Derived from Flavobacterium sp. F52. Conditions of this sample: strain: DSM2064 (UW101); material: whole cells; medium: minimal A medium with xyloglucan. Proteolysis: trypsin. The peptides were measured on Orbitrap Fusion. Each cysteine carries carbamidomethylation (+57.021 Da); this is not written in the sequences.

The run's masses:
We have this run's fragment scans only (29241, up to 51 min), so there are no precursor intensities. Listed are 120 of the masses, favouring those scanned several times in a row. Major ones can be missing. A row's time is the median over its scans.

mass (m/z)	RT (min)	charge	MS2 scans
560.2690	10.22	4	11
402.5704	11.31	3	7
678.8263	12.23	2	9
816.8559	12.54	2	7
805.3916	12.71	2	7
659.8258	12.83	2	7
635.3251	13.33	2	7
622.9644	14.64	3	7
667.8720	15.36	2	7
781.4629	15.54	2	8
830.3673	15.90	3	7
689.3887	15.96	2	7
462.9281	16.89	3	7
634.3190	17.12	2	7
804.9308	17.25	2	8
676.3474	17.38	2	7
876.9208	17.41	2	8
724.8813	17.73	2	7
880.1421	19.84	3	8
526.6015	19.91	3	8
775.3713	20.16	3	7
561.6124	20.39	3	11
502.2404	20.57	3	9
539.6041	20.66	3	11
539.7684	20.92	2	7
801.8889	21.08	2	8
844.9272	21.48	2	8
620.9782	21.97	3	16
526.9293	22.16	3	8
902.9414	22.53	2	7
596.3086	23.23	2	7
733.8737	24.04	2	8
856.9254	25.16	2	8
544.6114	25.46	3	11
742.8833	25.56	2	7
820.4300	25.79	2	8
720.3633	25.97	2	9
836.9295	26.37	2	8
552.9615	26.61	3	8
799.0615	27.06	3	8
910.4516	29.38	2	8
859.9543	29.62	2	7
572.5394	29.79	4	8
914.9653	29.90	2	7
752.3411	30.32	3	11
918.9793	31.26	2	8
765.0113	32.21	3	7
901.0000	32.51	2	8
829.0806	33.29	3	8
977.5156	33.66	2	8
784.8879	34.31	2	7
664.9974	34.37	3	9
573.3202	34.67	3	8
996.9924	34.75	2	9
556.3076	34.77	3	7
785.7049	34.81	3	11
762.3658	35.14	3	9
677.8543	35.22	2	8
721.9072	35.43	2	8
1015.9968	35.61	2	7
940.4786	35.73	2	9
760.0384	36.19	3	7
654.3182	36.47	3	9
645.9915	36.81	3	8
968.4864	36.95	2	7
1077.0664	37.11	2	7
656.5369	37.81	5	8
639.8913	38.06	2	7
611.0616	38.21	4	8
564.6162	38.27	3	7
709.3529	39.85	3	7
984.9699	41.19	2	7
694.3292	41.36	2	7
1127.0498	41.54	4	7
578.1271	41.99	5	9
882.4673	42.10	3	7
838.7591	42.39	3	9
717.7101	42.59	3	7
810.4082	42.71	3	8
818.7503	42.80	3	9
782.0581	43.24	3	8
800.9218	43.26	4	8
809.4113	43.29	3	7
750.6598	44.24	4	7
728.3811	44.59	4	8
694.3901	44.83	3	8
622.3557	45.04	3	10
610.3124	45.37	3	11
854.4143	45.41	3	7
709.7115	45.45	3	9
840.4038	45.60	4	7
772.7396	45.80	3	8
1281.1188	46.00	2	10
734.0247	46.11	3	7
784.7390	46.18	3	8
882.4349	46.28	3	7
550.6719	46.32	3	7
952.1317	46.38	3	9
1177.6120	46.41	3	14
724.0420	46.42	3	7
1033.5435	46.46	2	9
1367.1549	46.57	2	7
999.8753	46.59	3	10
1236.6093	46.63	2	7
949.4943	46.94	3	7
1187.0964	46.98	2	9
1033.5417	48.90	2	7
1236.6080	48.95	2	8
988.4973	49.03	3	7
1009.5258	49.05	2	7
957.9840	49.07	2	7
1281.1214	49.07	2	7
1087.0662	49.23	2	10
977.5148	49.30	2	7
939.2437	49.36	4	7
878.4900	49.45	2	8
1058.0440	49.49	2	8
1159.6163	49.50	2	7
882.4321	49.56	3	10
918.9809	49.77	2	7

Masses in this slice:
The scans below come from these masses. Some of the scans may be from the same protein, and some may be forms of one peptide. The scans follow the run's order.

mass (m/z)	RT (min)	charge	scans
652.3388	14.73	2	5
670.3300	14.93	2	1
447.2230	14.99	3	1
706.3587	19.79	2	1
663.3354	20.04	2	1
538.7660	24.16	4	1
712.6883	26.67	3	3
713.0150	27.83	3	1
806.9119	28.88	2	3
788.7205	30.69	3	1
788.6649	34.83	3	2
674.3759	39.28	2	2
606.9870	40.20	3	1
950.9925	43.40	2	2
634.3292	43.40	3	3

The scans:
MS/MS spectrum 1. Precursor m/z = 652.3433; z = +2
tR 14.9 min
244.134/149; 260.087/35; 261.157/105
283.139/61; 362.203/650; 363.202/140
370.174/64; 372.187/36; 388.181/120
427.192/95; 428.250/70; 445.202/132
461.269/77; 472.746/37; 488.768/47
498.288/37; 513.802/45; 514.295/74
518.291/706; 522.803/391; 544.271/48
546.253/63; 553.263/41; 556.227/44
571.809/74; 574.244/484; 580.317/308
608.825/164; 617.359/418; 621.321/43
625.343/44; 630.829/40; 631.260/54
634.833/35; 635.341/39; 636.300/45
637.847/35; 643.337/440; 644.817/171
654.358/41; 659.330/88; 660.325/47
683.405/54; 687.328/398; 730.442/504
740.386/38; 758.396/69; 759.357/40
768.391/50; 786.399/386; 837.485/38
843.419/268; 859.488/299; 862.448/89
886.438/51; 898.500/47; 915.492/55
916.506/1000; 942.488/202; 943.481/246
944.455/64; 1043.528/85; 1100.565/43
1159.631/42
Ion assignments:
- 261.157: y3
- 362.203: y4
- 461.269: y5
- 518.291: y6
- 617.359: y7
- 730.442: y8
- 859.488: y9
- 916.506: y10
- 522.803: y11^2
- 1159.631: y12
- 580.317: y12^2
- 608.825: y13^2
- 260.087: b3
- 388.181: b4
- 445.202: b5
- 574.244: b6
- 687.328: b7
- 786.399: b8
- 843.419: b9
- 942.488: b10
- 1043.528: b11
- 1100.565: b12
- 898.500: y10-H2O
- 513.802: y11-H2O^2
- 514.295: y11-NH3^2
- 571.809: y12-NH3^2
- 370.174: b4-H2O
- 427.192: b5-H2O
- 768.391: b8-H2O
- 546.253: a6
- 659.330: a7
- 643.337: parent-H2O^2
- 428.250: internal-KGEL
Match: SGDKGELVGVTGGK (0.99)
Source protein: GldK (pkn1_2, A0A1G5KD68, Flavobacterium anhuiense)

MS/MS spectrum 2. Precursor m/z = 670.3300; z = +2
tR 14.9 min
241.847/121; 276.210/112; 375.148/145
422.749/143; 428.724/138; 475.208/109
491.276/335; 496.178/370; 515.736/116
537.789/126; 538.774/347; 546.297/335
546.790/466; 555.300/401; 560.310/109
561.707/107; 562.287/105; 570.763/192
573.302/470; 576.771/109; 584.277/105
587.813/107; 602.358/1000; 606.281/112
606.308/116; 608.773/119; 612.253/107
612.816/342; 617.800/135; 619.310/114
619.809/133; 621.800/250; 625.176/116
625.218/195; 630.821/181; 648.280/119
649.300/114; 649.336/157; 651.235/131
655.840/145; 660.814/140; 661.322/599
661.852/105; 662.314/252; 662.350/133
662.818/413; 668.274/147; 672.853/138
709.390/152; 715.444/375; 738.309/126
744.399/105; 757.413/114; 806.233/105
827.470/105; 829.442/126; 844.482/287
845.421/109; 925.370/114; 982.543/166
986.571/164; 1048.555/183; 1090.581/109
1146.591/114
Ion assignments:
- 602.358: y5
- 715.444: y6
- 844.482: y7
- 422.749: y7^2
- 491.276: y8^2
- 555.300: y9^2
- 612.816: y10^2
- 496.178: b4
- 625.218: b5
- 738.309: b6
- 827.470: y7-NH3
- 546.297: y9-H2O^2
- 546.790: y9-NH3^2
- 661.322: parent-H2O^2
Match: DDQHELGELKR (0.99)

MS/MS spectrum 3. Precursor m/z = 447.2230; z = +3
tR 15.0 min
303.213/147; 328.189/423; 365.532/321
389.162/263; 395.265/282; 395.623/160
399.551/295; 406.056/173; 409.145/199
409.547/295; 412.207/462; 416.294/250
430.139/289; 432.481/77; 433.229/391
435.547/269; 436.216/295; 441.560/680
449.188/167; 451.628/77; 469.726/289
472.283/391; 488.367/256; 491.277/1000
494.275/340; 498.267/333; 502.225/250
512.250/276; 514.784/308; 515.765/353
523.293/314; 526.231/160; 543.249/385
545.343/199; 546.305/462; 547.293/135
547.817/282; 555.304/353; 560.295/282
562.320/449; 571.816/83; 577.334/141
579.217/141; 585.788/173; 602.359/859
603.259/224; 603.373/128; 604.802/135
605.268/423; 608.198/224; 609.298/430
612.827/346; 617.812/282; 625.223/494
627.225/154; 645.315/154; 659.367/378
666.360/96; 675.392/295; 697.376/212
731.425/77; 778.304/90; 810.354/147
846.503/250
Same neutral mass as scan 2, in a different charge state and at about the same time. Recurring here: that scan's b5, y5, y8^2, y9^2 and y10^2.
Ion assignments:
- 303.213: y2
- 416.294: y3
- 545.343: y4
- 602.359: y5
- 491.277: y8^2
- 555.304: y9^2
- 612.827: y10^2
- 625.223: b5
- 546.305: y9-H2O^2
- 608.198: b5-NH3
- 778.304: b7-NH3
- 389.162: b7-H2O^2
Match: DDQHELGELKR (0.99)

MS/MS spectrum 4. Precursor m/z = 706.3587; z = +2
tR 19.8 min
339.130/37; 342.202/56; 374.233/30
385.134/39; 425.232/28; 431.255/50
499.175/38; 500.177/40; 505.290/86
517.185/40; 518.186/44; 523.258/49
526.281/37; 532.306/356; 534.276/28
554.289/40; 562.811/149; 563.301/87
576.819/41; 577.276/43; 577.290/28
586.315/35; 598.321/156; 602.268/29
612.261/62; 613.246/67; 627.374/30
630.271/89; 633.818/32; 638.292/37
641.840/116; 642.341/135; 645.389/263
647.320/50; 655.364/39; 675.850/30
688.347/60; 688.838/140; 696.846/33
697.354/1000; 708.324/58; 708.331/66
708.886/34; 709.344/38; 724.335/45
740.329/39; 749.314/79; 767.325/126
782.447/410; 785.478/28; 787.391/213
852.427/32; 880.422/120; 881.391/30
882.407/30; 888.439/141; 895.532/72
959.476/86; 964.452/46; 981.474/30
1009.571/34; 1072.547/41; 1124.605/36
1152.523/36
Ion assignments:
- 374.233: y3
- 431.255: y4
- 532.306: y5
- 645.389: y6
- 782.447: y7
- 895.532: y8
- 1009.571: y9
- 505.290: y9^2
- 1124.605: y10
- 562.811: y10^2
- 598.321: y11^2
- 641.840: y12^2
- 517.185: b5
- 630.271: b6
- 767.325: b7
- 880.422: b8
- 981.474: b9
- 1152.523: b11
- 627.374: y6-H2O
- 554.289: y10-NH3^2
- 385.134: b4-H2O
- 499.175: b5-H2O
- 612.261: b6-H2O
- 613.246: b6-NH3
- 749.314: b7-H2O
- 697.354: parent-H2O^2
- 642.341: y12^2 13C
Match: ESADNLHITGNIK (0.99)

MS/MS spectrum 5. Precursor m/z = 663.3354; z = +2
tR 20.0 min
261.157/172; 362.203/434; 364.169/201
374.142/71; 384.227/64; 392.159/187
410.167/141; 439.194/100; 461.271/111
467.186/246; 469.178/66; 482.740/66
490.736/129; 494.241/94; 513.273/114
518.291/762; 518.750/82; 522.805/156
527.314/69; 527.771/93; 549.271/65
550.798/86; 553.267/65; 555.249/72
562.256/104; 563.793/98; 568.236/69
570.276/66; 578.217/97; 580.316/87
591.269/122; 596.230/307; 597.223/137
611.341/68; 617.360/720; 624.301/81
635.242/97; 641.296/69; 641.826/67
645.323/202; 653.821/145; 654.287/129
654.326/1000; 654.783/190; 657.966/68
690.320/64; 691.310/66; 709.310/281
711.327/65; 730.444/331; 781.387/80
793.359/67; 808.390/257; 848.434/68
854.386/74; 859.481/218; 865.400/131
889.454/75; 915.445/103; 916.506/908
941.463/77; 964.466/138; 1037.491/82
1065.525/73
Relative to scan 1, this peptide measures about 21.98 Da heavier. Shared peaks include that scan's y4, y5, y6, y7, y8, y9, y10 and y11^2. Shifted by that mass: scan 1's b4 to 410.167, b5 to 467.186, b6 to 596.230, b7 to 709.310, b8 to 808.390.
Ion assignments:
- 261.157: y3
- 362.203: y4
- 461.271: y5
- 518.291: y6
- 617.360: y7
- 730.444: y8
- 859.481: y9
- 916.506: y10
- 522.805: y11^2
- 410.167: b4
- 467.186: b5
- 596.230: b6
- 709.310: b7
- 808.390: b8
- 865.400: b9
- 964.466: b10
- 482.740: b10^2
- 1065.525: b11
- 392.159: b4-H2O
- 578.217: b6-H2O
- 691.310: b7-H2O
- 553.267: b12-NH3^2
- 439.194: a5
- 568.236: a6
- 654.326: parent-H2O^2
Match: SGDKGELVGVTGGK and a sodium ion in place of a proton (+21.982 Da), position not fixed by the fragments (0.90)
Source protein: GldK (pkn1_2, A0A1G5KD68, Flavobacterium anhuiense)

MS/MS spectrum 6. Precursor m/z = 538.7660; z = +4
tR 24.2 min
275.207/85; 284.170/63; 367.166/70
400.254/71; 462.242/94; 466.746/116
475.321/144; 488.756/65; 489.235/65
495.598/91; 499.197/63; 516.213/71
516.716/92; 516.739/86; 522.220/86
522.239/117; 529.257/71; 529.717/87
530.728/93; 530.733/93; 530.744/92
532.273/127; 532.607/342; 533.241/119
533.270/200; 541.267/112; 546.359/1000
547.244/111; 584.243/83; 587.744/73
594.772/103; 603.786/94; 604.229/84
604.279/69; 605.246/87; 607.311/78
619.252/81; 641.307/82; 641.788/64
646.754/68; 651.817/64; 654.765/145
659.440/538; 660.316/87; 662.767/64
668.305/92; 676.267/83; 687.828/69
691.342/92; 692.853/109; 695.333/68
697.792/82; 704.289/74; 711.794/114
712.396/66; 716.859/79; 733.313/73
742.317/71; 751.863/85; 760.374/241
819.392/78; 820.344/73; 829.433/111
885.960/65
Ion assignments:
- 275.207: y2
- 475.321: y4
- 546.359: y5
- 659.440: y6
- 885.960: y16^2
- 516.213: b9^2
- 654.765: b11^2
- 711.794: b12^2
- 400.254: internal-ASLK
- 604.229: internal-PDYNN
Match: AYM(ox)NSVHPDYNNAIASLKK (0.90)

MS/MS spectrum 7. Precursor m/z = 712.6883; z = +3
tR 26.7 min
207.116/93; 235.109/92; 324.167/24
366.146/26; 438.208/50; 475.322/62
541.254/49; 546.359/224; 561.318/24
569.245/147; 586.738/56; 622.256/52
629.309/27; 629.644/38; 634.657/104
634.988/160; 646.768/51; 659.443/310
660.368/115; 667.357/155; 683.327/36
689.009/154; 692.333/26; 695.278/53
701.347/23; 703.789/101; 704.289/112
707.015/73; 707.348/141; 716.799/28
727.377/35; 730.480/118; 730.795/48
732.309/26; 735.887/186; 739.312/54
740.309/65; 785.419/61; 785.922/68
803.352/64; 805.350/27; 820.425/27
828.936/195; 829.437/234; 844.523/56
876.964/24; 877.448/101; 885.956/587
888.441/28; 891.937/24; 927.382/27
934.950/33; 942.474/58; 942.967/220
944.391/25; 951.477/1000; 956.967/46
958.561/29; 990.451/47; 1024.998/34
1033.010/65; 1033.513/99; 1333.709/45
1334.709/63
Compared with scan 6, the neutral mass is about 15.99 Da lighter. The peaks in common include that scan's y4, y5, y6 and y16^2. Shifted by that mass, divided by the ion's charge: that scan's b11^2 to 646.768, b12^2 to 703.789.
Ion assignments:
- 475.322: y4
- 546.359: y5
- 659.443: y6
- 730.480: y7
- 844.523: y8
- 958.561: y9
- 561.318: y10^2
- 1333.709: y12
- 667.357: y12^2
- 735.887: y13^2
- 785.419: y14^2
- 828.936: y15^2
- 885.956: y16^2
- 951.477: y17^2
- 634.657: y17^3
- 1033.010: y18^2
- 689.009: y18^3
- 235.109: b2
- 366.146: b3
- 803.352: b7
- 646.768: b11^2
- 703.789: b12^2
- 739.312: b13^2
- 727.377: y13-NH3^2
- 820.425: y15-NH3^2
- 877.448: y16-NH3^2
- 942.474: y17-H2O^2
- 942.967: y17-NH3^2
- 695.278: b12-NH3^2
- 730.795: b13-NH3^2
- 707.015: parent-NH3^3
- 324.167: internal-SVH
- 438.208: internal-NSVH
- 634.988: y17^3 13C
- 704.289: b12^2 13C
- 707.348: parent-NH3^3 13C
- 785.922: y14^2 13C
- 829.437: y15^2 13C
- 1033.513: y18^2 13C
- 1334.709: y12 13C
Match: AYMNSVHPDYNNAIASLKK (0.99)

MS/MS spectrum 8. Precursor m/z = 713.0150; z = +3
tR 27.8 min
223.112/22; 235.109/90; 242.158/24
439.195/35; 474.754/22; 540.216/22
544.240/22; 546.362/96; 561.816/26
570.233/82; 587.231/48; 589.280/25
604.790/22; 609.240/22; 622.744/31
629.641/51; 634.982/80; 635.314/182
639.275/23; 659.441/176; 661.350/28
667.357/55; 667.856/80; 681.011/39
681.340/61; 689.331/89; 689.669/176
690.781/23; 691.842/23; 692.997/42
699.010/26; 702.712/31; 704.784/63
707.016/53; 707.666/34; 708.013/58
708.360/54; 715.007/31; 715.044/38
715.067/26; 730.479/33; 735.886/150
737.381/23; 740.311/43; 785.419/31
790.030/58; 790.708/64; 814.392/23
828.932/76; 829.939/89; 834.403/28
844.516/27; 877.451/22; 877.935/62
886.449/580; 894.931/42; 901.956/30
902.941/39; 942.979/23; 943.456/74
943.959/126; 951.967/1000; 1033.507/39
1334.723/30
Relative to scan 7, the neutral mass is about 0.98 Da heavier. Recurring here: that scan's y5, y6, y7, y8, y12^2, y13^2, y14^2 and y15^2. Moved by the same mass, divided by the ion's charge: that scan's y16^2 to 886.449, y17^2 to 951.967, y17^3 to 634.982, y18^2 to 1033.507, y18^3 to 689.331.
Ion assignments:
- 546.362: y5
- 659.441: y6
- 730.479: y7
- 844.516: y8
- 667.357: y12^2
- 735.886: y13^2
- 785.419: y14^2
- 828.932: y15^2
- 886.449: y16^2
- 951.967: y17^2
- 634.982: y17^3
- 1033.507: y18^2
- 689.331: y18^3
- 235.109: b2
- 877.451: y16-H2O^2
- 877.935: y16-NH3^2
- 943.456: y17-NH3^2
- 707.016: parent-H2O^3
- 667.856: y12^2 13C
- 689.669: y18^3 13C
- 943.959: y17-NH3^2 13C
Match: AYMN(deam)SVHPDYNNAIASLKK (0.99)

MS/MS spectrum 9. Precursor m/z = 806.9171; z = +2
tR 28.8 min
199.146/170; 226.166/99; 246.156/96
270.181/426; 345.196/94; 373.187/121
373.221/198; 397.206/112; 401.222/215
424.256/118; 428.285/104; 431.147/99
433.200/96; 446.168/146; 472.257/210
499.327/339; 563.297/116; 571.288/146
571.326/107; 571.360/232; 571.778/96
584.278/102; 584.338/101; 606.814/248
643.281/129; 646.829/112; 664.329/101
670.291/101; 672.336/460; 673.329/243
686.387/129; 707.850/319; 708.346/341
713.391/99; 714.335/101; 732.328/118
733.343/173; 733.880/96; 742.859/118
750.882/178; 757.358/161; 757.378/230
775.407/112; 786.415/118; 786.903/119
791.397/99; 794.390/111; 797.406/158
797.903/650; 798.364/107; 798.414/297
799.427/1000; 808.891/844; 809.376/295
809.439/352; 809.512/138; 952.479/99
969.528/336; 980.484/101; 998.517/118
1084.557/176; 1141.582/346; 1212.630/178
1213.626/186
Ion assignments:
- 499.327: y5
- 799.427: y8
- 969.528: y10
- 1084.557: y11
- 1141.582: y12
- 571.288: y12^2
- 1212.630: y13
- 606.814: y13^2
- 672.336: y14^2
- 707.850: y15^2
- 757.378: y16^2
- 199.146: b2
- 270.181: b3
- 401.222: b4
- 472.257: b5
- 797.903: parent-H2O^2
- 798.414: parent-NH3^2
- 373.187: internal-VAMA
- 708.346: y15^2 13C
- 1213.626: y13 13C
Match: VVAMAGDGINDAPALAK (0.99)

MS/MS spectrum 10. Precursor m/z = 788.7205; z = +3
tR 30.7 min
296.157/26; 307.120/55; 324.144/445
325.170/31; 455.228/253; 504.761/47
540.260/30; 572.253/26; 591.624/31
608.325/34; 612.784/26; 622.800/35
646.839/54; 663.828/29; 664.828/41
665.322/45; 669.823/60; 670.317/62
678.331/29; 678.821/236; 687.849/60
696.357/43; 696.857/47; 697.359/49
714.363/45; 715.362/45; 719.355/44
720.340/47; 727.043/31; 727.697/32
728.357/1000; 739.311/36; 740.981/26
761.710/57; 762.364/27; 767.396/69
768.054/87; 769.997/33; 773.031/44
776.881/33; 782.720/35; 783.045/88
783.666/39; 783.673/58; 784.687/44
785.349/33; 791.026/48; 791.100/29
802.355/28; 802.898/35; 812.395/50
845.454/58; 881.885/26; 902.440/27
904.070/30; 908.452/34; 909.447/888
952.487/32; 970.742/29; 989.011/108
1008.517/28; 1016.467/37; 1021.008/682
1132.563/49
Ion assignments:
- 812.395: y8
- 909.447: y9
- 455.228: y9^2
- 1008.517: y10
- 504.761: y10^2
- 1021.008: y19^2
- 324.144: b2
- 678.331: b5
- 678.821: b11^2
- 728.357: b12^2
- 776.881: b13^2
- 845.454: y9-CH4SO
- 989.011: y19-CH4SO^2
- 669.823: b11-H2O^2
- 719.355: b12-H2O^2
- 782.720: parent-H2O^3
- 783.045: parent-NH3^3
Match: WHPEKPYGM(ox)TLVPGGSFIM(ox)GK (0.90)
Source protein: GldK (pkn1_2, A0A1G5KD68, Flavobacterium anhuiense)

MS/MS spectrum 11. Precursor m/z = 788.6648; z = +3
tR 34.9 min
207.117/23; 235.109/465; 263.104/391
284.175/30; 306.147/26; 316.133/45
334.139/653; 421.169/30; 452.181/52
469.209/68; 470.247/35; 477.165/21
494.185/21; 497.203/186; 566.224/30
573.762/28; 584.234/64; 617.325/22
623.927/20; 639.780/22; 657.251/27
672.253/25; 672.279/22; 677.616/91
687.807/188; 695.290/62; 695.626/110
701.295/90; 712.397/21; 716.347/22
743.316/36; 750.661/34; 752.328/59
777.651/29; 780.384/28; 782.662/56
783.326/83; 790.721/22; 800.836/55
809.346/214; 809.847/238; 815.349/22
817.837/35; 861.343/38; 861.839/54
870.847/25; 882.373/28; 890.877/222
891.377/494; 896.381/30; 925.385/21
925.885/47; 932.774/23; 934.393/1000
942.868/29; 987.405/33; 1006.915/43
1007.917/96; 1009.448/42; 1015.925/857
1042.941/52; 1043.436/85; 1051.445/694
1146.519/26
Ion assignments:
- 284.175: y2
- 470.247: y3
- 617.325: y4
- 780.384: y5
- 1009.448: y7
- 1146.519: y8
- 573.762: y8^2
- 687.807: y10^2
- 752.328: y11^2
- 809.346: y12^2
- 890.877: y13^2
- 934.393: y14^2
- 1015.925: y15^2
- 1051.445: y16^2
- 263.104: b2
- 334.139: b3
- 497.203: b4
- 584.234: b5
- 861.343: b7
- 743.316: y11-H2O^2
- 800.836: y12-NH3^2
- 882.373: y13-NH3^2
- 925.385: y14-H2O^2
- 925.885: y14-NH3^2
- 1006.915: y15-H2O^2
- 1042.941: y16-NH3^2
- 316.133: b3-H2O
- 566.224: b5-H2O
- 235.109: a2
- 306.147: a3
- 469.209: a4
- 782.662: parent-H2O^3
- 494.185: internal-SYNE
- 809.847: y12^2 13C
- 1043.436: y16-NH3^2 13C
Match: DFAYSYNEPMHNDYFWHK (0.99)
Source protein: GldK (pkn1_2, A0A1G5KD68, Flavobacterium anhuiense)

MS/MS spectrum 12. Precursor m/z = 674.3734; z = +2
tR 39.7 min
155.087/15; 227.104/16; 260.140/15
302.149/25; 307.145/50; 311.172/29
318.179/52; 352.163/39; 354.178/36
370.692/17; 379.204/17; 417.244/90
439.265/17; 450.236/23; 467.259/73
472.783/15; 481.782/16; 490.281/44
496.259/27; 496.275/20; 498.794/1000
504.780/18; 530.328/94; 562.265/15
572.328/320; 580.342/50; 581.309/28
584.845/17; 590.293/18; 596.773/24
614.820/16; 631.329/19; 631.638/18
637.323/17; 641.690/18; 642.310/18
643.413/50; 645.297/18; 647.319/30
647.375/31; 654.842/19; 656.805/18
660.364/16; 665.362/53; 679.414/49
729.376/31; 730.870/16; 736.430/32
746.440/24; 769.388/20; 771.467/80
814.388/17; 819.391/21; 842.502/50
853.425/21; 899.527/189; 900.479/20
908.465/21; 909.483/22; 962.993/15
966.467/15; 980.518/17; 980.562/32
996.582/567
Ion assignments:
- 318.179: y3
- 417.244: y4
- 530.328: y5
- 643.413: y6
- 771.467: y7
- 842.502: y8
- 899.527: y9
- 996.582: y10
- 498.794: y10^2
- 572.328: y11^2
- 352.163: b3
- 490.281: y10-NH3^2
- 665.362: parent-H2O^2
- 302.149: internal-FPG
- 354.178: internal-PGAQ
- 467.259: internal-PGAQI
- 580.342: internal-PGAQII
Match: GFFPGAQIIVGNK (0.99)

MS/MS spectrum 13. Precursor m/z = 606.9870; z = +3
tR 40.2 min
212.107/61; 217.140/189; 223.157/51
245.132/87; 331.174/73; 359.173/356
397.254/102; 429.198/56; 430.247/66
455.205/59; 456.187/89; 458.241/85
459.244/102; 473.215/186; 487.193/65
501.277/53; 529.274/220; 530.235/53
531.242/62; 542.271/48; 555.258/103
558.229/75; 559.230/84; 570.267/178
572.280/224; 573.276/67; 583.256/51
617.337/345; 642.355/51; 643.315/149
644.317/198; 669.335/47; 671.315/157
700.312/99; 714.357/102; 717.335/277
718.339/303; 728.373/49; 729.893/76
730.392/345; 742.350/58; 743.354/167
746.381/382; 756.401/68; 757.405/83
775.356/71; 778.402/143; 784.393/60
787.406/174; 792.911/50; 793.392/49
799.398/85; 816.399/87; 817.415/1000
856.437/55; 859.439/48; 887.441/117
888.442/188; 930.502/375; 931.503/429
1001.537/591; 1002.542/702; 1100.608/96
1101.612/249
Ion assignments: none
Match: none found
Part of the spectrum fits: MINPNFVAIAEGYHIK [z=3] - b2 245.132, b3 359.173, y3 397.254, b5 570.267, y5 617.337, b6 717.335, y6 746.381, y7 817.415, b8 887.441, y8 930.502, y9 1001.537, y10 1100.608

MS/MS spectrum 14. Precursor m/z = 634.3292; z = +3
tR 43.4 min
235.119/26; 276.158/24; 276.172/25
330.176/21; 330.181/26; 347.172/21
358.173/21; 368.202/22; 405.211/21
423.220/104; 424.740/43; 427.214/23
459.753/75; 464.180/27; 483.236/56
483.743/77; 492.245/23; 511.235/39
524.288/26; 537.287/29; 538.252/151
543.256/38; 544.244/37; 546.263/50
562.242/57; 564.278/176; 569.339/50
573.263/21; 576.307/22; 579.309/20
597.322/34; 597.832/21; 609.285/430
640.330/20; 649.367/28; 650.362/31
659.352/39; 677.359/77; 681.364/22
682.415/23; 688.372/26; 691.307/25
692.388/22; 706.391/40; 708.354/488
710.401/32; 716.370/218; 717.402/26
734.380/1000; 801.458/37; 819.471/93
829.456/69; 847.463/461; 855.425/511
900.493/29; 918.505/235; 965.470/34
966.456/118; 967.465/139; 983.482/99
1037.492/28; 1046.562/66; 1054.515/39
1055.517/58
Ion assignments:
- 276.158: y2
- 423.220: y3
- 538.252: y4
- 609.285: y5
- 708.354: y6
- 855.425: y7
- 983.482: y8
- 492.245: y8^2
- 1054.515: y9
- 235.119: b2
- 564.278: b5
- 677.359: b6
- 734.380: b7
- 847.463: b8
- 918.505: b9
- 459.753: b9^2
- 1046.562: b10
- 597.322: b11^2
- 405.211: y3-H2O
- 965.470: y8-H2O
- 966.456: y8-NH3
- 483.236: y8-H2O^2
- 1037.492: y9-NH3
- 546.263: b5-H2O
- 659.352: b6-H2O
- 330.181: b6-H2O^2
- 716.370: b7-H2O
- 829.456: b8-H2O
- 900.493: b9-H2O
- 649.367: a6
- 706.391: a7
- 819.471: a8
- 347.172: internal-AQF
- 967.465: y8-NH3 13C
Match: HPLTDIGLAQFVADFEK (0.99)
Source protein: Probable transaldolase (tal, A0A444W5G4, Flavobacterium anhuiense)

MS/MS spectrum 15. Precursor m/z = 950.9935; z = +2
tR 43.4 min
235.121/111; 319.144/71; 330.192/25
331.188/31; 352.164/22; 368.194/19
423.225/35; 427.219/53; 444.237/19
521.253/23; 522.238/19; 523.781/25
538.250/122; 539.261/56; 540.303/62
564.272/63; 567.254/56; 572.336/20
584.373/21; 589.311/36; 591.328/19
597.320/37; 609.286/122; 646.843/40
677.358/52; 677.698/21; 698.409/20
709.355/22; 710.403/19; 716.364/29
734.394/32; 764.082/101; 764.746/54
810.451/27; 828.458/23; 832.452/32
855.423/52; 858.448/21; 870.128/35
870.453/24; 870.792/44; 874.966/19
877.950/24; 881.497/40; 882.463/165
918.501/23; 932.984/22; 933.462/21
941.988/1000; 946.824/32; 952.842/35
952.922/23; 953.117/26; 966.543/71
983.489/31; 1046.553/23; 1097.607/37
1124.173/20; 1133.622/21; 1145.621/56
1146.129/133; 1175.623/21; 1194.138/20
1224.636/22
Same neutral mass as scan 14, in a different charge state and at about the same time. Recurring here: that scan's b9, b10, b11^2, y3, y4, y5, y7 and y8.
Ion assignments:
- 423.225: y3
- 538.250: y4
- 609.286: y5
- 855.423: y7
- 983.489: y8
- 1224.636: y11
- 882.463: y16^2
- 235.121: b2
- 564.272: b5
- 677.358: b6
- 734.394: b7
- 918.501: b9
- 1046.553: b10
- 523.781: b10^2
- 597.320: b11^2
- 646.843: b12^2
- 877.950: b16^2
- 330.192: b3-H2O
- 716.364: b7-H2O
- 1175.623: b11-H2O
- 941.988: parent-H2O^2
- 427.219: internal-PLTD
- 540.303: internal-PLTDI
Match: HPLTDIGLAQFVADFEK (0.99)
Source protein: Probable transaldolase (tal, A0A444W5G4, Flavobacterium anhuiense)

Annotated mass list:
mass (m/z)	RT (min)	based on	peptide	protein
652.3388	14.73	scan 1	SGDKGELVGVTGGK	GldK (A0A1G5KD68)
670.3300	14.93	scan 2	DDQHELGELKR	-
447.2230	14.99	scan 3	DDQHELGELKR	-
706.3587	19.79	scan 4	ESADNLHITGNIK	-
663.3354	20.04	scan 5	SGDKGELVGVTGGK + a sodium ion in place of a proton (+21.982 Da) (site open)	GldK (A0A1G5KD68)
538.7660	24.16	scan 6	AYM(ox)NSVHPDYNNAIASLKK	-
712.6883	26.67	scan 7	AYMNSVHPDYNNAIASLKK	-
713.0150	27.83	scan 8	AYMN(deam)SVHPDYNNAIASLKK	-
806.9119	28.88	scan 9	VVAMAGDGINDAPALAK	-
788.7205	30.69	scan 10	WHPEKPYGM(ox)TLVPGGSFIM(ox)GK	GldK (A0A1G5KD68)
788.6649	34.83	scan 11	DFAYSYNEPMHNDYFWHK	GldK (A0A1G5KD68)
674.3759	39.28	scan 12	GFFPGAQIIVGNK	-
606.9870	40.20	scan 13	not assigned	-
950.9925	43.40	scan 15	HPLTDIGLAQFVADFEK	tal
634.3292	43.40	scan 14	HPLTDIGLAQFVADFEK	tal

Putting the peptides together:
- Scans 1, 5, 10 and 11: 3 peptides of GldK (pkn1_2, A0A1G5KD68, Flavobacterium anhuiense). These scans cover residues 20-54 and 249-266 of its 464 residues.